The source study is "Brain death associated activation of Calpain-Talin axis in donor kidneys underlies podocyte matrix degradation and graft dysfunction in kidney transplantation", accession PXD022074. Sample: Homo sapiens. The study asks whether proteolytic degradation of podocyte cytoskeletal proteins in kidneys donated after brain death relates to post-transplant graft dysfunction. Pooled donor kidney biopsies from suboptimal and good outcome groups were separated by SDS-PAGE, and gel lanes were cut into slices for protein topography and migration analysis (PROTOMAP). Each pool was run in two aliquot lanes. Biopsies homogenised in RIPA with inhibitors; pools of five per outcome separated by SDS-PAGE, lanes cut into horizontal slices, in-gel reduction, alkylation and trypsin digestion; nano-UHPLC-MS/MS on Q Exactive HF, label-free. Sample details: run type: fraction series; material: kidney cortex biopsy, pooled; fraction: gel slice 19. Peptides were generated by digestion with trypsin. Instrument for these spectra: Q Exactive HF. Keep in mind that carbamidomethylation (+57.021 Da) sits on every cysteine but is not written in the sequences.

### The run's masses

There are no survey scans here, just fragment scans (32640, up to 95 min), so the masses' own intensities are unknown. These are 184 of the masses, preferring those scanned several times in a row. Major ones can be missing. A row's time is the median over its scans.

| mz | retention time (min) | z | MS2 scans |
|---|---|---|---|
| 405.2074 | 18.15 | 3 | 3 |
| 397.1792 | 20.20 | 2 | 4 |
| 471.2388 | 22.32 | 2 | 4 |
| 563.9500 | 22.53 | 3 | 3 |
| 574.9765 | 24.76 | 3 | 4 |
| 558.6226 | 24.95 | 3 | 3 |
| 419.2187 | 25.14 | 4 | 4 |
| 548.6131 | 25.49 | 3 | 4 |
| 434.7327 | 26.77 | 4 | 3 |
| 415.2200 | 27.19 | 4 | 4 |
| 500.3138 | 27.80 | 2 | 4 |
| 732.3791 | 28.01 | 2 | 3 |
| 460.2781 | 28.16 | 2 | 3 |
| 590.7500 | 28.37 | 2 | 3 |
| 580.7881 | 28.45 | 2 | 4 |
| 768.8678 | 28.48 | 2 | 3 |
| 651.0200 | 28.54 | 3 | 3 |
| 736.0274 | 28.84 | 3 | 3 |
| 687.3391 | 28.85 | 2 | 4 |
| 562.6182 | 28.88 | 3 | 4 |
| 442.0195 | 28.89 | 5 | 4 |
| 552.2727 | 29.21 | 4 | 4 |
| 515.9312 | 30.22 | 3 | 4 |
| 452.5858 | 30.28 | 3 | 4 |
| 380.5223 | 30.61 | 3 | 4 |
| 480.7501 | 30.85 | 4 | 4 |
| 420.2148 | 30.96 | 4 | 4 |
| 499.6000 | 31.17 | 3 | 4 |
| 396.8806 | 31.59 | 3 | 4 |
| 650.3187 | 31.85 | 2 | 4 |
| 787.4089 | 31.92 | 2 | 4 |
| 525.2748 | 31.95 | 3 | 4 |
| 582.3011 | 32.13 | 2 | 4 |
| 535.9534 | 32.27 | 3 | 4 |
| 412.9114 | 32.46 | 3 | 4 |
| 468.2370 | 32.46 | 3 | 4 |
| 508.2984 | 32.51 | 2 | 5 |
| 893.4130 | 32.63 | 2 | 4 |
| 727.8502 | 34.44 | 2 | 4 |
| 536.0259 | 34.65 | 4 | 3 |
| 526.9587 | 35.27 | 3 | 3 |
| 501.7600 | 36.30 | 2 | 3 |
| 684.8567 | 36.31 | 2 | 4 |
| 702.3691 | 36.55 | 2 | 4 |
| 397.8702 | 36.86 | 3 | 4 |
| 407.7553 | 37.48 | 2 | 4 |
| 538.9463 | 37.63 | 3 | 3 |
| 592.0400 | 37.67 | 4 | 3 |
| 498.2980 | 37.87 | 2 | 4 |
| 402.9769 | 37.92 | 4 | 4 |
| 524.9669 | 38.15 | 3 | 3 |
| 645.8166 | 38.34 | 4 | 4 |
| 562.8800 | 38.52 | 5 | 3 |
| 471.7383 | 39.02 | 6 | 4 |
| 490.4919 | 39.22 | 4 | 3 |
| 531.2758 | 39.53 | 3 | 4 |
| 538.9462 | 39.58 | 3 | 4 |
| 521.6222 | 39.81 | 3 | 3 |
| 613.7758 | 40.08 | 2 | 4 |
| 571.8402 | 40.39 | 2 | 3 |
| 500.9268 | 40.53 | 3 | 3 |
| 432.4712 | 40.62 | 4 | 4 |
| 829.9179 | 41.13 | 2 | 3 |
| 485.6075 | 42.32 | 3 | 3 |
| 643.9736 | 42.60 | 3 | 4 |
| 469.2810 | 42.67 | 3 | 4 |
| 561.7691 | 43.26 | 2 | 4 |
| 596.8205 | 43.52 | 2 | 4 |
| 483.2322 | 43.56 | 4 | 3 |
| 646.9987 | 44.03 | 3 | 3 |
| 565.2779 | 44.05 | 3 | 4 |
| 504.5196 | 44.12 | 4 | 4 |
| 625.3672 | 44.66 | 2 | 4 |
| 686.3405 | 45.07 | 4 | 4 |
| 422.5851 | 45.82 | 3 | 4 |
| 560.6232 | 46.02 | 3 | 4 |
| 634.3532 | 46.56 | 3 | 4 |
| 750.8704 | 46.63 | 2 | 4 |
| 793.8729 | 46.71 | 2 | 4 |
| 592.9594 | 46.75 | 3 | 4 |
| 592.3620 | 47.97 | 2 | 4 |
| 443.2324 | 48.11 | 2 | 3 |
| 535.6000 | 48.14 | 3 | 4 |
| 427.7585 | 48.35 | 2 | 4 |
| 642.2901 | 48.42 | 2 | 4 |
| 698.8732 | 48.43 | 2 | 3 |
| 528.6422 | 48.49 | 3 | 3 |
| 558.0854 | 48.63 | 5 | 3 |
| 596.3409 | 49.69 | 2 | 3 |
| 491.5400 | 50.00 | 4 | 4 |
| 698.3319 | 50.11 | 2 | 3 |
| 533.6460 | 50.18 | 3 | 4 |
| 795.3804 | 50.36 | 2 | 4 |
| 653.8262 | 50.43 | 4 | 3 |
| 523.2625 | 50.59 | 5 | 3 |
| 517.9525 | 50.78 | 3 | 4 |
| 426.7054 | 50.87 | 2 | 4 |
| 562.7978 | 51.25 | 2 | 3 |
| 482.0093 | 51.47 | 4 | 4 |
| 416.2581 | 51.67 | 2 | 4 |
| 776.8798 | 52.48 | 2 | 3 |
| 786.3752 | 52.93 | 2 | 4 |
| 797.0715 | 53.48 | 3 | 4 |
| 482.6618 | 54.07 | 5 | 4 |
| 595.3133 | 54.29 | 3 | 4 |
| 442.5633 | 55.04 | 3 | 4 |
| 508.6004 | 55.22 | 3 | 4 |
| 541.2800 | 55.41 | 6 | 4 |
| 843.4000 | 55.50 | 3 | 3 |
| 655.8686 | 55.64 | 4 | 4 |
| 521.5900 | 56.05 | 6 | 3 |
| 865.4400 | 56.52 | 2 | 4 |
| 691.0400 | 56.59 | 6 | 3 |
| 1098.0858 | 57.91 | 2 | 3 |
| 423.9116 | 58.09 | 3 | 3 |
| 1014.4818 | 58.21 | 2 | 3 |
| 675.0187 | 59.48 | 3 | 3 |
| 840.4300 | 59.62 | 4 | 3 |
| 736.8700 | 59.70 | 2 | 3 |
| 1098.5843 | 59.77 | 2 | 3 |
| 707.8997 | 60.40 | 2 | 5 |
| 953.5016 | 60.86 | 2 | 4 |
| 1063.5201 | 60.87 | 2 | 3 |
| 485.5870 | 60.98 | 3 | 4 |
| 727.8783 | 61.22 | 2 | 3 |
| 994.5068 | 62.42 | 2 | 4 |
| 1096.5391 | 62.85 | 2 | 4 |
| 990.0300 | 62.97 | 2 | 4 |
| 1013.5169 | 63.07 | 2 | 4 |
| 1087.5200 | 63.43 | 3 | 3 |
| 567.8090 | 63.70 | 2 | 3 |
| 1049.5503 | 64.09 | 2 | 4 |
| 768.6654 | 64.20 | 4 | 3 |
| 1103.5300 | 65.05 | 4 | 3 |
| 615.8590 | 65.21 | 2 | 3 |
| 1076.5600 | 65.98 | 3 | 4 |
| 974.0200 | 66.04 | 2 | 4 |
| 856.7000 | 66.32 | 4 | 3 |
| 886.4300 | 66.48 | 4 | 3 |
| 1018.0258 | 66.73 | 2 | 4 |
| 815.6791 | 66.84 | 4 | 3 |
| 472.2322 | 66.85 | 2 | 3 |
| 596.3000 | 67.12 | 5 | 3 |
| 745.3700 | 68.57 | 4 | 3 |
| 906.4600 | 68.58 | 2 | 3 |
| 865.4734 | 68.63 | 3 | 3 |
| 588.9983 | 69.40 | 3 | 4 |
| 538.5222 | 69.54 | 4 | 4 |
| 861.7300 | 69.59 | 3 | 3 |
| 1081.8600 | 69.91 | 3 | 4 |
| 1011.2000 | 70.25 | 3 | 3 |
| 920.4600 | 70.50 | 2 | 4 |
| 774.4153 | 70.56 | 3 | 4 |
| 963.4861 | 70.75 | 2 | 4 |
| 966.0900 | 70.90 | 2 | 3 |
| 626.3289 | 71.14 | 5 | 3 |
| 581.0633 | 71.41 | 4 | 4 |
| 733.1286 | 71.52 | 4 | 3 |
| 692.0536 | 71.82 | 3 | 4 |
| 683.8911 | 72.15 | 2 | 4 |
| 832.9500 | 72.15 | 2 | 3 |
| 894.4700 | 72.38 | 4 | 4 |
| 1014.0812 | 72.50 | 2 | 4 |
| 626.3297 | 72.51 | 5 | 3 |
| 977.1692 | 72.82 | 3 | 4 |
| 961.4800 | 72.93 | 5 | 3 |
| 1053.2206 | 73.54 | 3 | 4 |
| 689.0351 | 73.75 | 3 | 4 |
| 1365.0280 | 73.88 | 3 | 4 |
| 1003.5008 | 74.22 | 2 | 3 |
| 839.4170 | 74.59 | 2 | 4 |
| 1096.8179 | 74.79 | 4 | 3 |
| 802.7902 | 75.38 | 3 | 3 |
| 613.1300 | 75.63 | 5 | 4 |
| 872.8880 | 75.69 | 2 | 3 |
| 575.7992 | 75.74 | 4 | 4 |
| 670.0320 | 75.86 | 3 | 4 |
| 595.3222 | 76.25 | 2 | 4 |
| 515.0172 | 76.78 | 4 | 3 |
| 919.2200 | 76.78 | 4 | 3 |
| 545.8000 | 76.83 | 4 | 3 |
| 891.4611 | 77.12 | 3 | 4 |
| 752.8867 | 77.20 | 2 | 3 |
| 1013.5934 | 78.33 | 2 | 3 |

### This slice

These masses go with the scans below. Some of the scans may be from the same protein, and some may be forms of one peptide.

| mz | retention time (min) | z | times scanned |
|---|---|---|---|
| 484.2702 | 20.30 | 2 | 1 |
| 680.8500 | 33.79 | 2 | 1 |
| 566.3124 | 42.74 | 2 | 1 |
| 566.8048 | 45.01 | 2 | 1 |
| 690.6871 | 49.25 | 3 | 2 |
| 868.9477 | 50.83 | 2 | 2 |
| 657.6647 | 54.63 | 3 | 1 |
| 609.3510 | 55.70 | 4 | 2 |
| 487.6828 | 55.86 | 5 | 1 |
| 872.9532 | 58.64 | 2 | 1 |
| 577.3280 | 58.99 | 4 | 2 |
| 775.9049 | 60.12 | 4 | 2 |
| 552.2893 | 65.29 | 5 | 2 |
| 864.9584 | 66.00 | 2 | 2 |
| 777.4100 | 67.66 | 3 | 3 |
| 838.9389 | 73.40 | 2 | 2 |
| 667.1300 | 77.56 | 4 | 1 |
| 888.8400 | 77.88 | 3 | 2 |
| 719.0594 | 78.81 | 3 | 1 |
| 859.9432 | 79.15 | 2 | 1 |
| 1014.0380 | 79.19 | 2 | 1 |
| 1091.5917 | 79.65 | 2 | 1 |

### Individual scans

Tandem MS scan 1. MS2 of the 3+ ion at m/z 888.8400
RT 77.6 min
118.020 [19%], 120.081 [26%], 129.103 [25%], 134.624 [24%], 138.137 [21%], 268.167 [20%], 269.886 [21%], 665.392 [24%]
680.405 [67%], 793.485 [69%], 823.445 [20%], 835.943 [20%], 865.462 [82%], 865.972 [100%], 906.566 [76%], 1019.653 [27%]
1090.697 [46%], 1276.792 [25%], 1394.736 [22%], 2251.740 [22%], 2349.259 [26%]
Fragment ions: [(120.081, "imm F"), (129.103, "y1-H2O"), (268.167, "b3"), (680.405, "y5"), (793.485, "y6"), (906.566, "y7"), (1019.653, "y8"), (1090.697, "y9"), (1276.792, "y11")]
Assignment: VPALKDGDFTLTESVAILLYLTRK isolated at M+1, 0.90
From: Glutathione S-transferase theta-1 (GSTT1, P30711)

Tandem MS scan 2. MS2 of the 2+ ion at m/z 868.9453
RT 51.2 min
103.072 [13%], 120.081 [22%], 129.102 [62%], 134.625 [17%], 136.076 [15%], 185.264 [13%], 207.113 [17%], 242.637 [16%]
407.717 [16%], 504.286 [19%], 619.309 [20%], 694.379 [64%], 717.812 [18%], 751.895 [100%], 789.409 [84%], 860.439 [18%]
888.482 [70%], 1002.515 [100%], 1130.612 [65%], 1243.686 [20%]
Fragment ions: [(120.081, "imm F"), (207.113, "a2"), (504.286, "y4"), (619.309, "y5"), (694.379, "y13 2+"), (751.895, "y14 2+"), (789.409, "y7"), (860.439, "p-NH3 2+"), (888.482, "y8"), (1002.515, "y9"), (1130.612, "y10"), (1243.686, "y11")]
Assignment: SFN[+0.9840]GSLKNVAVDELSR, 0.90
From: Ribosyldihydronicotinamide dehydrogenase [quinone] (NQO2, P16083)

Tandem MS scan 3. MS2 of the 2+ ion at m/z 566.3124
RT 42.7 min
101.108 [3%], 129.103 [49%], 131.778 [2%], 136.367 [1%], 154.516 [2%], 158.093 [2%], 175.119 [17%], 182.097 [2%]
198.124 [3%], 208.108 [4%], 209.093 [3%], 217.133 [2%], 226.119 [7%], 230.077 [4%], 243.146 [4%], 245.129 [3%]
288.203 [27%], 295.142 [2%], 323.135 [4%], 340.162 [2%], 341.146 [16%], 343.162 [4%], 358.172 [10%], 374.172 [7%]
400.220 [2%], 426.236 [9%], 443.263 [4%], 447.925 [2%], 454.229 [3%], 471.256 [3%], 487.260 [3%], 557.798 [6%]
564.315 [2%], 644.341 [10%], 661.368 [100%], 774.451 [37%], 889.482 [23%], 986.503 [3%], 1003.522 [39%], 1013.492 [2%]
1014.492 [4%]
Fragment ions: [(101.108, "a1"), (158.093, "y1-NH3"), (175.119, "y1"), (217.133, "internal PF-CO"), (226.119, "b2-NH3"), (230.077, "internal ND"), (243.146, "b2"), (245.129, "internal PF"), (288.203, "y2"), (340.162, "b3-H2O"), (341.146, "b3-NH3"), (343.162, "internal NDI"), (358.172, "b3"), (374.172, "internal PFE"), (400.220, "y3-NH3"), (443.263, "a4"), (454.229, "b4-NH3"), (471.256, "b4"), (487.260, "internal IPFE"), (557.798, "p-NH3 2+"), (564.315, "y4"), (644.341, "y5-NH3"), (661.368, "y5"), (774.451, "y6"), (889.482, "y7"), (986.503, "y8-NH3"), (1003.522, "y8")]
Assignment: KNDIPFELR, 0.99
From: Glutathione S-transferase theta-1 (GSTT1, P30711)

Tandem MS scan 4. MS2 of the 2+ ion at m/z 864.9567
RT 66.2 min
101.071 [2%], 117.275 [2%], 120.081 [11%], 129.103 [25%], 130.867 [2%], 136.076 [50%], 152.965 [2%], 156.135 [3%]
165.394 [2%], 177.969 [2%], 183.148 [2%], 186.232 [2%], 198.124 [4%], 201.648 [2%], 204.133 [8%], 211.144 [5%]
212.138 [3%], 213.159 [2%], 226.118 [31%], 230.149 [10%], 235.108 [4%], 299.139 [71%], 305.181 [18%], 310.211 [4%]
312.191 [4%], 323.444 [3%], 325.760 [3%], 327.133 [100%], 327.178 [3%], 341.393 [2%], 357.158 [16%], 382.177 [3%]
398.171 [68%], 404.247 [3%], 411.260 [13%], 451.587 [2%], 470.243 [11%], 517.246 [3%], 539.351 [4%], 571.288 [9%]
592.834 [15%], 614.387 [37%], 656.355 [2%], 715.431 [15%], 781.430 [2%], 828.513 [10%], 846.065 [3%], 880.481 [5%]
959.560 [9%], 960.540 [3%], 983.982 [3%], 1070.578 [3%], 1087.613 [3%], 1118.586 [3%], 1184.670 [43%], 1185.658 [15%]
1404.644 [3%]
Fragment ions: [(101.071, "imm Q"), (120.081, "imm F"), (136.076, "imm Y"), (183.148, "internal PL-CO"), (198.124, "internal PQ-CO"), (204.133, "y2"), (211.144, "internal PL"), (212.138, "internal TK-H2O"), (213.159, "internal LV"), (226.118, "internal PQ"), (230.149, "internal TK"), (235.108, "internal YA"), (299.139, "a2"), (305.181, "y3"), (310.211, "internal PLV"), (312.191, "internal ITP"), (327.133, "b2"), (357.158, "internal PQM"), (382.177, "internal YAF"), (398.171, "b3"), (404.247, "y4"), (411.260, "internal TPLV"), (470.243, "internal PQMI"), (539.351, "internal PLVTK"), (571.288, "internal PQMIT"), (592.834, "y11 2+"), (614.387, "y6"), (715.431, "y7"), (828.513, "y8"), (959.560, "y9"), (1070.578, "y10-NH3"), (1087.613, "y10"), (1184.670, "y11")]
Assignment: YYAFPQMITPLVTKG, 0.99
From: Guanidinoacetate N-methyltransferase (GAMT, Q14353)

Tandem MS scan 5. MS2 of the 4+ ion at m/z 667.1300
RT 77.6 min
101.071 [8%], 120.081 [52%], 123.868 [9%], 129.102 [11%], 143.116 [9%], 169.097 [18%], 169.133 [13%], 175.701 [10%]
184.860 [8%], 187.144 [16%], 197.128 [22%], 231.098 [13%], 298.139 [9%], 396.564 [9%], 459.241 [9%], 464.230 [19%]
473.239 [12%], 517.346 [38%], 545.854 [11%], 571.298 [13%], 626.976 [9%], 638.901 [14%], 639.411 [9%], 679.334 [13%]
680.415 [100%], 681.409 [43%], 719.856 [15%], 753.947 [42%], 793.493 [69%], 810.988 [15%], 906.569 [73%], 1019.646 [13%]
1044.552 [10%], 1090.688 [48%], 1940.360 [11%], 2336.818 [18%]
Fragment ions: [(120.081, "imm F"), (129.102, "y1-H2O"), (169.097, "internal PA"), (169.133, "a2"), (197.128, "b2"), (231.098, "internal TE"), (517.346, "y4"), (545.854, "y9 2+"), (638.901, "y11 2+"), (680.415, "y5"), (753.947, "y13 2+"), (793.493, "y6"), (906.569, "y7"), (1019.646, "y8"), (1044.552, "b10"), (1090.688, "y9")]
Assignment: VPALKDGDFTLTESVAILLYLTRK isolated at M+2, 0.90
From: Glutathione S-transferase theta-1 (GSTT1, P30711)

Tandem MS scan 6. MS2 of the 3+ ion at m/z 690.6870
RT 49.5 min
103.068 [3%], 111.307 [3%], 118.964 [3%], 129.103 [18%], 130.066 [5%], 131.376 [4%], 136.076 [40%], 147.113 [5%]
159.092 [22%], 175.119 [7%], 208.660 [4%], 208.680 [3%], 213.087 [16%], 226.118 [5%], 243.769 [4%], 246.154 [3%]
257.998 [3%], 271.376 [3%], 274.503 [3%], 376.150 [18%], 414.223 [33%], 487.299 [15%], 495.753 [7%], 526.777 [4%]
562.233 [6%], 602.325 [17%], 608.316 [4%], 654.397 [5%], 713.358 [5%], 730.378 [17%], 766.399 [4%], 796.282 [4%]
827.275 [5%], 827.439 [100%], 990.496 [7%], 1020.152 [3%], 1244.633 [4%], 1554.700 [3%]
Fragment ions: [(136.076, "imm Y"), (159.092, "imm W"), (175.119, "y1"), (213.087, "internal PD"), (226.118, "internal PQ"), (246.154, "y2"), (376.150, "internal PDY"), (414.223, "y7 2+"), (487.299, "y4"), (495.753, "y8 2+"), (562.233, "internal PDYW"), (602.325, "y5"), (713.358, "y6-NH3"), (730.378, "y6"), (827.439, "y7"), (990.496, "y8")]
Assignment: KYKVPDYWYPQDLQAR, 0.90
From: Glutathione S-transferase theta-1 (GSTT1, P30711)

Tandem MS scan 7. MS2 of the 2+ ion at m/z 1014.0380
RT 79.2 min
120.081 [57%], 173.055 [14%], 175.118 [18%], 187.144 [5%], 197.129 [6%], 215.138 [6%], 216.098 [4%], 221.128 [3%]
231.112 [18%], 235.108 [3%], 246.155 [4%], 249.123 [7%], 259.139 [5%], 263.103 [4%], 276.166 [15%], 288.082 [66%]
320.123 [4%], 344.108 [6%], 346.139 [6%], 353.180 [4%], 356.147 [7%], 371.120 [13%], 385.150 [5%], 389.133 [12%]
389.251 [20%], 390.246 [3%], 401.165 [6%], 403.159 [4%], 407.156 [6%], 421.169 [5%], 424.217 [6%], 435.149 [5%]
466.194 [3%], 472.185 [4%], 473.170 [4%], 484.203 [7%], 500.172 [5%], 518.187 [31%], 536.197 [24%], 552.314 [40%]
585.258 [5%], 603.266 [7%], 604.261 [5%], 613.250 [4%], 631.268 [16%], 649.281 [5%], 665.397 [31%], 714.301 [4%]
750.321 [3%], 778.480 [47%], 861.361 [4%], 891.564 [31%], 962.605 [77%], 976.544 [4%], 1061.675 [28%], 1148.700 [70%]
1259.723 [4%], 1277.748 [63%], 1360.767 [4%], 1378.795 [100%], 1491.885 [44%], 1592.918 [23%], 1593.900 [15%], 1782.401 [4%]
Fragment ions: [(120.081, "imm F"), (173.055, "b2"), (175.118, "y1"), (187.144, "internal TL-CO"), (197.129, "internal TL-H2O"), (215.138, "internal TL"), (221.128, "internal FT-CO"), (231.112, "internal FT-H2O"), (235.108, "internal DF-CO"), (249.123, "internal FT"), (259.139, "y2-NH3"), (263.103, "internal DF"), (276.166, "y2"), (288.082, "b3"), (320.123, "internal GDF"), (389.251, "y3"), (407.156, "a4"), (421.169, "internal GDFT"), (435.149, "b4"), (518.187, "b5-H2O"), (536.197, "b5"), (552.314, "y4"), (631.268, "b6-H2O"), (649.281, "b6"), (665.397, "y5"), (750.321, "b7"), (778.480, "y6"), (861.361, "b8-H2O"), (891.564, "y7"), (962.605, "y8"), (1061.675, "y9"), (1148.700, "y10"), (1259.723, "y11-H2O"), (1277.748, "y11"), (1360.767, "y12-H2O"), (1378.795, "y12"), (1491.885, "y13"), (1592.918, "y14")]
Assignment: DGDFTLTESVAILLYLTR, 0.99
From: Glutathione S-transferase theta-1 (GSTT1, P30711)

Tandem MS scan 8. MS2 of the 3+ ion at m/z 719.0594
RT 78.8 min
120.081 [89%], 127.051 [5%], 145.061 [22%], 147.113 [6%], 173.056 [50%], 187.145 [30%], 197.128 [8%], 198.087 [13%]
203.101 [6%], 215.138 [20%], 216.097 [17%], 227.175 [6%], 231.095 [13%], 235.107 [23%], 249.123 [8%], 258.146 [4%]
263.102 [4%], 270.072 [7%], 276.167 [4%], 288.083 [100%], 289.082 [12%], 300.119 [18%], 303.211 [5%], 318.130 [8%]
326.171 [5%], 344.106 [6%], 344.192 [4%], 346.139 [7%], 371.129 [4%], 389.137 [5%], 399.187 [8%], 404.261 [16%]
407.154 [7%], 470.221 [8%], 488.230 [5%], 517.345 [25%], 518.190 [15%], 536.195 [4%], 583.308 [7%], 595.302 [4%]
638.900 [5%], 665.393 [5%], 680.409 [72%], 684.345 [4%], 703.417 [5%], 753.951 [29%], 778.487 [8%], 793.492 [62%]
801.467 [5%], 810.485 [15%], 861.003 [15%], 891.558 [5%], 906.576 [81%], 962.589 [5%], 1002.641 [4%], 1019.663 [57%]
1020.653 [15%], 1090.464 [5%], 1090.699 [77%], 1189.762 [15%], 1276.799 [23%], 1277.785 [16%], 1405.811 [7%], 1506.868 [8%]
Relative to scan 7, the neutral mass is about 128.09 Da heavier. Recurring here: scan 7's b2, b3 and b5. Moved by the same mass: that scan's y1 to 303.211 (y2 here), y2 to 404.261 (y3 here), y3 to 517.345 (y4 here), y4 to 680.409 (y5 here), y5 to 793.492 (y6 here).
Fragment ions: [(120.081, "imm F"), (145.061, "a2"), (147.113, "y1"), (173.056, "b2"), (187.145, "internal TL-CO"), (197.128, "internal TL-H2O"), (215.138, "internal TL"), (227.175, "internal IL"), (235.107, "internal DF-CO"), (249.123, "internal FT"), (258.146, "internal SVA"), (263.102, "internal DF"), (270.072, "b3-H2O"), (288.083, "b3"), (300.119, "internal TES-H2O"), (303.211, "y2"), (318.130, "internal TES"), (404.261, "y3"), (517.345, "y4"), (518.190, "b5-H2O"), (536.195, "b5"), (638.900, "y11 2+"), (680.409, "y5"), (703.417, "y12 2+"), (753.951, "y13 2+"), (793.492, "y6"), (810.485, "y14 2+"), (861.003, "y15 2+"), (906.576, "y7"), (1002.641, "y8-NH3"), (1019.663, "y8"), (1090.699, "y9"), (1189.762, "y10"), (1276.799, "y11"), (1506.868, "y13")]
Assignment: DGDFTLTESVAILLYLTRK, 0.99
From: Glutathione S-transferase theta-1 (GSTT1, P30711)

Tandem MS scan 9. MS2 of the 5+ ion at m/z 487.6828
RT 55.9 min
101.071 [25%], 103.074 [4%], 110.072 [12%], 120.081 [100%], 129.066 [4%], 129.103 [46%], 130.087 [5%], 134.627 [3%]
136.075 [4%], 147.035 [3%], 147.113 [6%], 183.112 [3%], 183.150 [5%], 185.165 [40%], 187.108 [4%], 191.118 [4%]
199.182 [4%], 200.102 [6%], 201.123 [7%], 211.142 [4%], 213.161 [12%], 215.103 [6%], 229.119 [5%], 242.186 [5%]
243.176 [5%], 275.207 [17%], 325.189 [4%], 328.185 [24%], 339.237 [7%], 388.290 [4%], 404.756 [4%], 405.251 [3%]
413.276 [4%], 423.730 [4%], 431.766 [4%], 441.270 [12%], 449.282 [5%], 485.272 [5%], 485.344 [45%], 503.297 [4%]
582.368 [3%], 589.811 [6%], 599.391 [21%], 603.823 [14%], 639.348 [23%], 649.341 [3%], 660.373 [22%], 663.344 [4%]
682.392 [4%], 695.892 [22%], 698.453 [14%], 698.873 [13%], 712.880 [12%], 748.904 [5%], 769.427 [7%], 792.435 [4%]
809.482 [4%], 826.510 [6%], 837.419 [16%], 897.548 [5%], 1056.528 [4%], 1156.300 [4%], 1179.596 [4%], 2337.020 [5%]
Fragment ions: [(101.071, "imm Q"), (110.072, "imm H"), (120.081, "imm F"), (129.103, "y1-H2O"), (130.087, "y1-NH3"), (147.113, "y1"), (183.112, "internal LS-H2O"), (183.150, "internal PL-CO"), (185.165, "a2"), (187.108, "internal VD-CO"), (200.102, "internal AQ"), (201.123, "internal LS"), (211.142, "internal PL"), (213.161, "b2"), (215.103, "internal VD"), (229.119, "internal DL"), (242.186, "internal IK"), (243.176, "y4 2+"), (275.207, "y2"), (325.189, "internal NPL"), (328.185, "b3"), (339.237, "internal PLK"), (388.290, "y3"), (405.251, "y7-NH3 2+"), (413.276, "a4"), (441.270, "b4"), (449.282, "y8 2+"), (485.344, "y4"), (582.368, "y5-NH3"), (599.391, "y5"), (660.373, "b12 2+"), (695.892, "b13 2+"), (698.453, "y6"), (769.427, "b14 2+"), (809.482, "y7-NH3"), (826.510, "y7"), (897.548, "y8")]
Assignment: IVDLIKGQHLSDAFAQVNPLKK, 0.99
From: Glutathione S-transferase theta-1 (GSTT1, P30711)

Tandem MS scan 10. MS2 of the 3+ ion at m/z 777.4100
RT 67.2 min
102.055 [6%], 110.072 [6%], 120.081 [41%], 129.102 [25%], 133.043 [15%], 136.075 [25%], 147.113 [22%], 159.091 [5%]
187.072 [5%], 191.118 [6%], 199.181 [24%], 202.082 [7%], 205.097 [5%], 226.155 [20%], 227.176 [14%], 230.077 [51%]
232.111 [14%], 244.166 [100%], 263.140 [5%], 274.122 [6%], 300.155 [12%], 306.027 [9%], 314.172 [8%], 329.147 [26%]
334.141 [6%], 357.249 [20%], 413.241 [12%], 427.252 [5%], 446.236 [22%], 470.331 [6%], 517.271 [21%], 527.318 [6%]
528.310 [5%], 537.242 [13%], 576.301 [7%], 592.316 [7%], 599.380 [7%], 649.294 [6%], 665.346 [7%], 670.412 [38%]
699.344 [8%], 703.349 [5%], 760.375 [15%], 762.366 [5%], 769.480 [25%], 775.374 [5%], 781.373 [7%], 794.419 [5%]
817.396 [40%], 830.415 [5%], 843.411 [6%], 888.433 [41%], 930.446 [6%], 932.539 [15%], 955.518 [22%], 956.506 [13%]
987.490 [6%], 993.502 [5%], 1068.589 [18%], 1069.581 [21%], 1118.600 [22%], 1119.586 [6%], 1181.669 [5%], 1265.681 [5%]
Fragment ions: nothing assigned
Assignment: no peptide assigned
Some peaks fit a peptide that may have been co-isolated: LLGEEKVDAILCVAGGWAGGNAK/3 at m/z 776.74, with y1 147.113, b2 227.176, b4 413.241, y5 446.236, y6 517.271, y7 703.349, y8 760.375, y9 817.396, y10 888.433, b10 1068.589

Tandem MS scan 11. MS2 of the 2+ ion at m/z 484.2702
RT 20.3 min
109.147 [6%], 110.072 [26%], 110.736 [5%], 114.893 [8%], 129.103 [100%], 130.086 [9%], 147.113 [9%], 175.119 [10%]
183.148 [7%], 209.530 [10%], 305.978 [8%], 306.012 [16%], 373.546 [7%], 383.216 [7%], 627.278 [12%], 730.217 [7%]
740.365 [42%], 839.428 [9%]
Fragment ions: [(110.072, "imm H"), (175.119, "y1"), (383.216, "y3"), (627.278, "y5"), (740.365, "y6"), (839.428, "y7")]
Assignment: KVLEDAHR, 0.99
From: Uncharacterized protein C1orf50 (C1orf50, Q9BV19)

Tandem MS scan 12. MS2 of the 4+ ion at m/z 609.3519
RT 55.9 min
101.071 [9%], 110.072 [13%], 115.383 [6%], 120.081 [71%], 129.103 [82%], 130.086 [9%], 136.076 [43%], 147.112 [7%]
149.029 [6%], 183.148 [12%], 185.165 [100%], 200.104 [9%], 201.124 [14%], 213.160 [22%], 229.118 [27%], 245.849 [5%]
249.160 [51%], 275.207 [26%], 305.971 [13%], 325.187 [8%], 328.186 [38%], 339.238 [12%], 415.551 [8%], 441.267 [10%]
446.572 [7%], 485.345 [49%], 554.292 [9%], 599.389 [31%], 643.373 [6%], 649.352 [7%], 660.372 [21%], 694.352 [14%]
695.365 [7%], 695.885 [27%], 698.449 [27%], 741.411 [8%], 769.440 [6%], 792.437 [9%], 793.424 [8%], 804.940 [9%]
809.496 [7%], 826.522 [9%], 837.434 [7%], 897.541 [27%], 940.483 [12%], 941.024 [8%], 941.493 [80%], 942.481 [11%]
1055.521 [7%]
Same neutral mass as scan 9, in a different charge state and at about the same time. Recurring here: scan 9's b13 2+, y1, y2, y4, y5, y6, y7 and y8.
Fragment ions: [(101.071, "imm Q"), (110.072, "imm H"), (120.081, "imm F"), (129.103, "y1-H2O"), (130.086, "y1-NH3"), (147.112, "y1"), (185.165, "a2"), (200.104, "internal AQ"), (201.124, "internal LS"), (213.160, "b2"), (229.118, "internal DL"), (275.207, "y2"), (325.187, "internal NPL"), (328.186, "b3"), (339.238, "internal PLK"), (441.267, "b4"), (485.345, "y4"), (599.389, "y5"), (660.372, "b12 2+"), (695.885, "b13 2+"), (698.449, "y6"), (741.411, "y20 3+"), (804.940, "b15 2+"), (809.496, "y7-NH3"), (826.522, "y7"), (897.541, "y8"), (941.024, "y17 2+")]
Assignment: IVDLIKGQHLSDAFAQVNPLKK, 0.99
From: Glutathione S-transferase theta-1 (GSTT1, P30711)

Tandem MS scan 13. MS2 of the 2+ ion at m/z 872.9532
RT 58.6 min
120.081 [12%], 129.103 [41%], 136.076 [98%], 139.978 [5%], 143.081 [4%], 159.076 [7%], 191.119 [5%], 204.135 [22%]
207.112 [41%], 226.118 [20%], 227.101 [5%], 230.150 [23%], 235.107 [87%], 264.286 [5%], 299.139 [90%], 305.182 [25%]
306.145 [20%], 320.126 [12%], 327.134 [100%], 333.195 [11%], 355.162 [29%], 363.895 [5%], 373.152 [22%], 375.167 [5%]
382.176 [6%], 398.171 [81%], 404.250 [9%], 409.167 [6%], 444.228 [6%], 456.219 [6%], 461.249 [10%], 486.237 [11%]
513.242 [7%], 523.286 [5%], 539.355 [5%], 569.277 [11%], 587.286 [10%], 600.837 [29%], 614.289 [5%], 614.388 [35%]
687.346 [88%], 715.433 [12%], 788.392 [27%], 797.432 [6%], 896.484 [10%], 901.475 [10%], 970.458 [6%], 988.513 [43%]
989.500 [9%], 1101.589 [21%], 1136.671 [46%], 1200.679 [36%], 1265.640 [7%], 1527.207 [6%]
Relative to scan 4, the neutral mass is about 15.99 Da heavier. The peaks in common include that scan's b2, b3, y2, y3, y4, y6 and y7. Shifted by that mass, divided by the ion's charge: scan 4's y11 2+ to 600.837.
Fragment ions: [(120.081, "imm F"), (136.076, "imm Y"), (204.135, "y2"), (226.118, "internal PQ"), (230.150, "internal TK"), (299.139, "a2"), (305.182, "y3"), (327.134, "b2"), (373.152, "internal PQM[+15.9949]"), (382.176, "internal YAF"), (398.171, "b3"), (404.250, "y4"), (444.228, "internal AFPQ"), (486.237, "internal PQM[+15.9949]I"), (539.355, "internal PLVTK"), (587.286, "internal PQM[+15.9949]IT"), (600.837, "y11 2+"), (614.388, "y6"), (715.433, "y7"), (1136.671, "y11-CH4SO")]
Assignment: YYAFPQM[+15.9949]ITPLVTKG, 0.99
From: Guanidinoacetate N-methyltransferase (GAMT, Q14353)
Likely also present: YAASSYLSLTPEQWK/2 at m/z 872.43, with b2 235.107, b3 306.145, y2 333.195, y3 461.249, y5 687.346, y6 788.392, y7 901.475, y8 988.513, y9 1101.589

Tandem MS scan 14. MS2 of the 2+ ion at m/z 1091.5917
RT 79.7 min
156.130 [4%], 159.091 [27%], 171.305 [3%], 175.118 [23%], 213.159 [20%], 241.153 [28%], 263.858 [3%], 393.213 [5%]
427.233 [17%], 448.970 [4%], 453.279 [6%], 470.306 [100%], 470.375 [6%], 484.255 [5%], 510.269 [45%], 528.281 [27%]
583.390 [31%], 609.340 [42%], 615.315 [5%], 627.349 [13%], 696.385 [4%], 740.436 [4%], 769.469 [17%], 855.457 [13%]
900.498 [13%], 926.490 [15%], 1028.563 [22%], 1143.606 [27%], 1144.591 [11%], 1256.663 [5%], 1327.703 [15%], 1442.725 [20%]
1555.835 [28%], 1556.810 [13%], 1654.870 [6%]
Fragment ions: [(159.091, "imm W"), (175.118, "y1"), (213.159, "a2"), (241.153, "b2"), (427.233, "b3"), (453.279, "y4-NH3"), (470.306, "y4"), (510.269, "b4-H2O"), (528.281, "b4"), (583.390, "y5"), (609.340, "b5-H2O"), (627.349, "b5"), (740.436, "b6"), (769.469, "y6"), (855.457, "b7"), (900.498, "y7"), (926.490, "b8"), (1028.563, "y8"), (1143.606, "y9"), (1256.663, "y10"), (1327.703, "y11"), (1442.725, "y12"), (1555.835, "y13"), (1654.870, "y14")]
Assignment: [+26.0157]-TLWTVLDAIDQMWLPVVR, 0.90
From: Phosphoglycerate mutase 1 (PGAM1, P18669) (or a close relative)

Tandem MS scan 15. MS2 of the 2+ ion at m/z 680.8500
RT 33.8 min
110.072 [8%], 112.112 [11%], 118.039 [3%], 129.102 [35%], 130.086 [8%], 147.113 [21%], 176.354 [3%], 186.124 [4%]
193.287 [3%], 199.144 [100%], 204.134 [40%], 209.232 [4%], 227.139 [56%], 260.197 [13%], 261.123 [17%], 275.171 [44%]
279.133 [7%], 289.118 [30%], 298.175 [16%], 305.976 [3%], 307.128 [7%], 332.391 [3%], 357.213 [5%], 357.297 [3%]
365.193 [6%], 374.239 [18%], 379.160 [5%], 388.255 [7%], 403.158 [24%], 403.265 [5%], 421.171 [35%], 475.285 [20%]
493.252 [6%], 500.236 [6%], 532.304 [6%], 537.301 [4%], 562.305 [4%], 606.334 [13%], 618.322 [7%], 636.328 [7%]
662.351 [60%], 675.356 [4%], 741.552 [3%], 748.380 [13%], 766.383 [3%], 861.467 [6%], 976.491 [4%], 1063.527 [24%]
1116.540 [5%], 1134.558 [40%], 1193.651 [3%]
Fragment ions: [(129.102, "y1-H2O"), (130.086, "y1-NH3"), (147.113, "y1"), (199.144, "a2"), (227.139, "b2"), (298.175, "b3"), (403.265, "y3"), (500.236, "b5"), (532.304, "y4"), (748.380, "y6"), (861.467, "y7"), (976.491, "y8"), (1063.527, "y9"), (1116.540, "y10-H2O"), (1134.558, "y10")]
Assignment: [+26.0157]-SLASDITDEQKK, 0.45
From: Ribosyldihydronicotinamide dehydrogenase [quinone] (NQO2, P16083), if the peptide is right

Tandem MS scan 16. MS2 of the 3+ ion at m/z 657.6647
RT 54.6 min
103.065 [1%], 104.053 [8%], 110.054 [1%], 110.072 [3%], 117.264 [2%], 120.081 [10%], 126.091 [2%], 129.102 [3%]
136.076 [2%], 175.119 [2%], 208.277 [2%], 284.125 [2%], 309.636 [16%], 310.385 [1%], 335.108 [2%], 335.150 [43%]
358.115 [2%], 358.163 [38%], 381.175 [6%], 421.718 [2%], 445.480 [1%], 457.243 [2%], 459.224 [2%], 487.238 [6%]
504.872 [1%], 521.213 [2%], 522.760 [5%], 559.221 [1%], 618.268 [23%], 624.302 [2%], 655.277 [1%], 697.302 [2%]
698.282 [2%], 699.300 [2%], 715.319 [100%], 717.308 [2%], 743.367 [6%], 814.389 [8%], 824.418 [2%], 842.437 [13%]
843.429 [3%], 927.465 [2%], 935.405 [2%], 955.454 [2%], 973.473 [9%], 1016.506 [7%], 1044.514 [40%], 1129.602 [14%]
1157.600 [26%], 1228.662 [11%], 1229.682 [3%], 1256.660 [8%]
Fragment ions: [(104.053, "imm M"), (175.119, "y1"), (284.125, "internal PAD"), (309.636, "y5 2+"), (335.150, "y2"), (358.163, "y6 2+"), (381.175, "internal PPAD"), (421.718, "b7 2+"), (487.238, "b8 2+"), (521.213, "y4"), (522.760, "b9 2+"), (618.268, "y5"), (697.302, "y6-H2O"), (698.282, "y6-NH3"), (715.319, "y6"), (743.367, "b6"), (814.389, "y7"), (824.418, "b7-H2O"), (842.437, "b7"), (927.465, "y8"), (955.454, "b8-H2O"), (973.473, "b8"), (1044.514, "b9"), (1129.602, "a10"), (1157.600, "b10"), (1256.660, "b11")]
Assignment: ENIRTEVMALVPPADCR, 0.99
From: Guanidinoacetate N-methyltransferase (GAMT, Q14353)

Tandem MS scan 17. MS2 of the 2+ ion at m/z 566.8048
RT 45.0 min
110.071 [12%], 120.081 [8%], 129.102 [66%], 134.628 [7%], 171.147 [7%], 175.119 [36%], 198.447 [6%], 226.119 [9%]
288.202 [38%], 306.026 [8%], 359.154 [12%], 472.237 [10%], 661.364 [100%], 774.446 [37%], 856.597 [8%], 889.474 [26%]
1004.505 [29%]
Against scan 3, the neutral mass is about 0.98 Da heavier. Recurring here: scan 3's y1, y2, y5, y6 and y7. Moved by the same mass: that scan's b3 to 359.154, b4 to 472.237, y8 to 1004.505.
Fragment ions: [(120.081, "imm F"), (175.119, "y1"), (226.119, "b2-H2O"), (288.202, "y2"), (359.154, "b3"), (472.237, "b4"), (661.364, "y5"), (774.446, "y6"), (889.474, "y7"), (1004.505, "y8")]
Assignment: KN[+0.9840]DIPFELR, 0.99
From: Glutathione S-transferase theta-1 (GSTT1, P30711)

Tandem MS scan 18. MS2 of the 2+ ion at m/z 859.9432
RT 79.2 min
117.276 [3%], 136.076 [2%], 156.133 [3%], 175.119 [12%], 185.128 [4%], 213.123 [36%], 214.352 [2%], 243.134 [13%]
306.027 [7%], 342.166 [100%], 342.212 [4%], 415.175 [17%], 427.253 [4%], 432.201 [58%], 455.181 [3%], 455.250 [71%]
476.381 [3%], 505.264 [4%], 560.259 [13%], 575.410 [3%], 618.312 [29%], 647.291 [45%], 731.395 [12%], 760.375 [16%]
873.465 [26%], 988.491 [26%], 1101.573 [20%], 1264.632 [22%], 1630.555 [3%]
Fragment ions: [(136.076, "imm Y"), (175.119, "y1"), (185.128, "a2"), (213.123, "b2"), (243.134, "internal LE"), (342.166, "b3"), (415.175, "y3-NH3"), (427.253, "a4"), (432.201, "y3"), (455.250, "b4"), (505.264, "internal LYLD"), (560.259, "y4"), (618.312, "b5"), (647.291, "y5"), (731.395, "b6"), (760.375, "y6"), (873.465, "y7"), (988.491, "y8"), (1101.573, "y9"), (1264.632, "y10")]
Assignment: [+42.0106]-GLELYLDLLSQPCR, 0.99
From: Glutathione S-transferase theta-1 (GSTT1, P30711)

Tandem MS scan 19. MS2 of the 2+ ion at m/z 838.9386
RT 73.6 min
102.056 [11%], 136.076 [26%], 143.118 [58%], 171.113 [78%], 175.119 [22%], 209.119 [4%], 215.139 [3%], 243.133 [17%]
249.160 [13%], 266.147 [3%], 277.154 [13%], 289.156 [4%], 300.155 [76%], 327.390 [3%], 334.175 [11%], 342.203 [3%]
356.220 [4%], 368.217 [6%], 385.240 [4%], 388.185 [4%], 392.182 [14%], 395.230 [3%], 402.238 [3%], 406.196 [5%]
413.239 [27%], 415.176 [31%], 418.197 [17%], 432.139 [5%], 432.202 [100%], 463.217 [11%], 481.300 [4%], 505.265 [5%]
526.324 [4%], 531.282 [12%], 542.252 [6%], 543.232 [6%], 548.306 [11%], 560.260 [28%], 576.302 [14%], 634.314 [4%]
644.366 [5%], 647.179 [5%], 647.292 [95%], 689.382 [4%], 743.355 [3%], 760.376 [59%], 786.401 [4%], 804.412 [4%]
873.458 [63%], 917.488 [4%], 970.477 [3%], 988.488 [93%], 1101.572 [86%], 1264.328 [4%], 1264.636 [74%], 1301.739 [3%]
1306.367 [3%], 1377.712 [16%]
Compared with scan 18, the neutral mass is about 42.01 Da lighter. Shared peaks include scan 18's y3, y4, y5, y6, y7, y8, y9 and y10. Shifted by that mass: that scan's b2 to 171.113, b3 to 300.155, b4 to 413.239, b5 to 576.302, b6 to 689.382.
Fragment ions: [(102.056, "imm E"), (136.076, "imm Y"), (143.118, "a2"), (171.113, "b2"), (175.119, "y1"), (215.139, "internal LE-CO"), (243.133, "internal LE"), (249.160, "internal LY-CO"), (277.154, "internal LY"), (300.155, "b3"), (342.203, "internal LDL"), (356.220, "internal LEL"), (388.185, "internal ELY-H2O"), (392.182, "internal YLD"), (395.230, "b4-H2O"), (406.196, "internal ELY"), (413.239, "b4"), (415.176, "y3-NH3"), (432.202, "y3"), (505.265, "internal LYLD"), (542.252, "y4-H2O"), (543.232, "y4-NH3"), (548.306, "a5"), (560.260, "y4"), (576.302, "b5"), (647.292, "y5"), (689.382, "b6"), (743.355, "y6-NH3"), (760.376, "y6"), (786.401, "b7-H2O"), (804.412, "b7"), (873.458, "y7"), (970.477, "y8-H2O"), (988.488, "y8"), (1101.572, "y9"), (1264.636, "y10"), (1377.712, "y11")]
Assignment: GLELYLDLLSQPCR, 0.99
From: Glutathione S-transferase theta-1 (GSTT1, P30711)

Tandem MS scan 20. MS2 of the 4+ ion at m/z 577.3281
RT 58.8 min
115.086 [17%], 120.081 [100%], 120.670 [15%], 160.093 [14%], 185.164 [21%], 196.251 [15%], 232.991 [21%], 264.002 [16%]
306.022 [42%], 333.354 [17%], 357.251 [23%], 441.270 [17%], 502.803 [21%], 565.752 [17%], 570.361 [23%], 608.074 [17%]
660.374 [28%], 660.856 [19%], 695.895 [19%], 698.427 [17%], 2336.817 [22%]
Relative to scan 9, the neutral mass is about 128.09 Da lighter. The peaks in common include that scan's b4, b12 2+ and b13 2+. Shifted by that mass: scan 9's y4 to 357.251 (y3 here), y6 to 570.361 (y5 here), y7 to 698.427 (y6 here).
Fragment ions: [(120.081, "imm F"), (185.164, "a2"), (357.251, "y3"), (441.270, "b4"), (502.803, "b9 2+"), (570.361, "y5"), (660.374, "b12 2+"), (695.895, "b13 2+"), (698.427, "y6")]
Assignment: IVDLIKGQHLSDAFAQVNPLK, 0.90
From: Glutathione S-transferase theta-1 (GSTT1, P30711)

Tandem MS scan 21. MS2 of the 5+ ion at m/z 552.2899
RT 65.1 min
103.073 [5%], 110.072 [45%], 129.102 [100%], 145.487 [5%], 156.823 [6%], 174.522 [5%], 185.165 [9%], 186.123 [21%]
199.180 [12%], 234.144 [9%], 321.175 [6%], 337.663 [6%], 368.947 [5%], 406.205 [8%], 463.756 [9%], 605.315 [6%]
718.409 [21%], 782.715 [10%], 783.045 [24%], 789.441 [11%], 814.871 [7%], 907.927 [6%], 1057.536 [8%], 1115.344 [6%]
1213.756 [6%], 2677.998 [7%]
Fragment ions: [(110.072, "imm H"), (129.102, "y1-H2O"), (199.180, "a2"), (234.144, "y2"), (321.175, "y3"), (463.756, "y10 2+"), (605.315, "y7"), (718.409, "y8"), (782.715, "y21 3+"), (783.045, "y21 3+ isotope"), (789.441, "y9"), (1057.536, "y11")]
Assignment: ILGKPVMERWETPYMHALAAAASSK, 0.90
From: Guanidinoacetate N-methyltransferase (GAMT, Q14353)

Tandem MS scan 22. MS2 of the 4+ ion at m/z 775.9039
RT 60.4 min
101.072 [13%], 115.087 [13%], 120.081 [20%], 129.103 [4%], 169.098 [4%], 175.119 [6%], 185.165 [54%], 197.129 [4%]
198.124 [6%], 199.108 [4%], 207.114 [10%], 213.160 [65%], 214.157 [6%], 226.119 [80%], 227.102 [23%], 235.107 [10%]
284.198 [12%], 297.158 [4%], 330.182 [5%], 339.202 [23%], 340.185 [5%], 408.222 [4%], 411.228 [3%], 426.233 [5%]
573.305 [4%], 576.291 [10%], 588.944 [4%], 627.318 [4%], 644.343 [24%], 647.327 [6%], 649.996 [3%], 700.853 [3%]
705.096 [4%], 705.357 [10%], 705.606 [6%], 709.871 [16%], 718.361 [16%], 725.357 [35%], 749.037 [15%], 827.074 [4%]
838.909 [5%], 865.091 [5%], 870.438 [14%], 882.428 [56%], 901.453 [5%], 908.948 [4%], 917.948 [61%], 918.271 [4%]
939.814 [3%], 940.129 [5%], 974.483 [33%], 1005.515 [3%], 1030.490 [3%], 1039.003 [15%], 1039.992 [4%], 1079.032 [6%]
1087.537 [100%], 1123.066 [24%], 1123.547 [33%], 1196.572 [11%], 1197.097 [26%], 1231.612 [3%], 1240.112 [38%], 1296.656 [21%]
Fragment ions: [(101.072, "imm Q"), (120.081, "imm F"), (169.098, "internal AP"), (175.119, "y1"), (185.165, "a2"), (198.124, "internal PQ-CO"), (199.108, "internal PE-CO"), (207.114, "internal SF-CO"), (213.160, "b2"), (226.119, "internal PQ"), (227.102, "internal PE"), (235.107, "internal SF"), (284.198, "b3"), (297.158, "internal APQ"), (339.202, "internal PQI"), (340.185, "internal PEI"), (426.233, "internal PQIS"), (573.305, "internal PQISF"), (576.291, "y4"), (644.343, "internal PQISFA"), (647.327, "y5"), (649.996, "y17 3+"), (700.853, "y12-H2O 2+"), (709.871, "y12 2+"), (718.361, "y6"), (725.357, "y19 3+"), (749.037, "y20 3+"), (827.074, "y22 3+"), (838.909, "y14 2+"), (882.428, "y15 2+"), (908.948, "y16-H2O 2+"), (917.948, "y16 2+"), (939.814, "y25 3+"), (974.483, "y17 2+"), (1030.490, "y18-NH3 2+"), (1039.003, "y18 2+"), (1079.032, "y19-NH3 2+"), (1087.537, "y19 2+"), (1123.066, "y20 2+"), (1196.572, "y21 2+"), (1231.612, "y22-NH3 2+"), (1240.112, "y22 2+"), (1296.656, "y23 2+")]
Assignment: VLAPQISFAPEIASEEERKGMVAAWSQR, 0.99
From: Ribosyldihydronicotinamide dehydrogenase [quinone] (NQO2, P16083)

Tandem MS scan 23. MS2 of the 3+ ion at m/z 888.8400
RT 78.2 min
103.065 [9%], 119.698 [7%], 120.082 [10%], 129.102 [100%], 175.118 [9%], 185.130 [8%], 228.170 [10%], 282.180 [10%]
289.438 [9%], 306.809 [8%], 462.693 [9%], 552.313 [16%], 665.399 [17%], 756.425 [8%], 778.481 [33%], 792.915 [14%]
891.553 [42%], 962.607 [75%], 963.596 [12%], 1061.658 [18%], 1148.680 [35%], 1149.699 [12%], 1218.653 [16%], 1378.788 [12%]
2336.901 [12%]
Fragment ions: [(120.082, "imm F"), (175.118, "y1"), (185.130, "internal AL"), (228.170, "b2"), (282.180, "internal PAL"), (552.313, "y4"), (665.399, "y5"), (778.481, "y6"), (792.915, "b15-H2O 2+"), (891.553, "y7"), (962.607, "y8"), (1061.658, "y9"), (1218.653, "y22 2+"), (1378.788, "y12")]
Assignment: KVPALKDGDFTLTESVAILLYLTR isolated at M+1, 0.90
From: Glutathione S-transferase theta-1 (GSTT1, P30711)

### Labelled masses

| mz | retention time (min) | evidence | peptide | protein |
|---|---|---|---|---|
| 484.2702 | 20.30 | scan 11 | KVLEDAHR | C1orf50 |
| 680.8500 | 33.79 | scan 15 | [+26.0157]-SLASDITDEQKK (only a guess) | NQO2, if the peptide is right |
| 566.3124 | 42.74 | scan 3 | KNDIPFELR | GSTT1 |
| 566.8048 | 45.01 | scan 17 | KN[+0.9840]DIPFELR | GSTT1 |
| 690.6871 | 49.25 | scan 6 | KYKVPDYWYPQDLQAR | GSTT1 |
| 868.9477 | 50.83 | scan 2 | SFN[+0.9840]GSLKNVAVDELSR | NQO2 |
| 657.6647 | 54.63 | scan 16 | ENIRTEVMALVPPADCR | GAMT |
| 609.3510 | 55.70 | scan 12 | IVDLIKGQHLSDAFAQVNPLKK | GSTT1 |
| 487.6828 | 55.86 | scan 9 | IVDLIKGQHLSDAFAQVNPLKK | GSTT1 |
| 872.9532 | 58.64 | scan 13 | YYAFPQM[+15.9949]ITPLVTKG | GAMT |
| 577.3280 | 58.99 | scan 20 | IVDLIKGQHLSDAFAQVNPLK | GSTT1 |
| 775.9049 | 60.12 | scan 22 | VLAPQISFAPEIASEEERKGMVAAWSQR | NQO2 |
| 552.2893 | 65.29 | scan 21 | ILGKPVMERWETPYMHALAAAASSK | GAMT |
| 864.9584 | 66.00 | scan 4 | YYAFPQMITPLVTKG | GAMT |
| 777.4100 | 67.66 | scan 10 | not assigned | - |
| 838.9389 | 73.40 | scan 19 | GLELYLDLLSQPCR | GSTT1 |
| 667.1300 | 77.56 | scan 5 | VPALKDGDFTLTESVAILLYLTRK isolated at M+2 | GSTT1 |
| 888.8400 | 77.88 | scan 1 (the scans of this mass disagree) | VPALKDGDFTLTESVAILLYLTRK isolated at M+1 | GSTT1 |
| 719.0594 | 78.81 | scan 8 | DGDFTLTESVAILLYLTRK | GSTT1 |
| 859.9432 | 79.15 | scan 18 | [+42.0106]-GLELYLDLLSQPCR | GSTT1 |
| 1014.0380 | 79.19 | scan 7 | DGDFTLTESVAILLYLTR | GSTT1 |
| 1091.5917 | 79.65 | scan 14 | [+26.0157]-TLWTVLDAIDQMWLPVVR | PGAM1 (or a close relative) |

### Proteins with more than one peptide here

- Scans 1, 3, 5, 6, 7, 8, 9, 12, 17, 18, 19, 20 and 23: 9 peptides of Glutathione S-transferase theta-1 (GSTT1, P30711). These scans cover residues 2-15 and 23-92 of its 240 residues.
- Scans 2 and 22: 2 peptides of Ribosyldihydronicotinamide dehydrogenase [quinone] (NQO2, P16083). These scans cover residues 17-32 and 184-211 of its 231 residues. Scan 15 may belong here too.
- Scans 4, 13, 16 and 21: 3 peptides of Guanidinoacetate N-methyltransferase (GAMT, Q14353). These scans cover residues 36-60 and 205-236 of its 236 residues.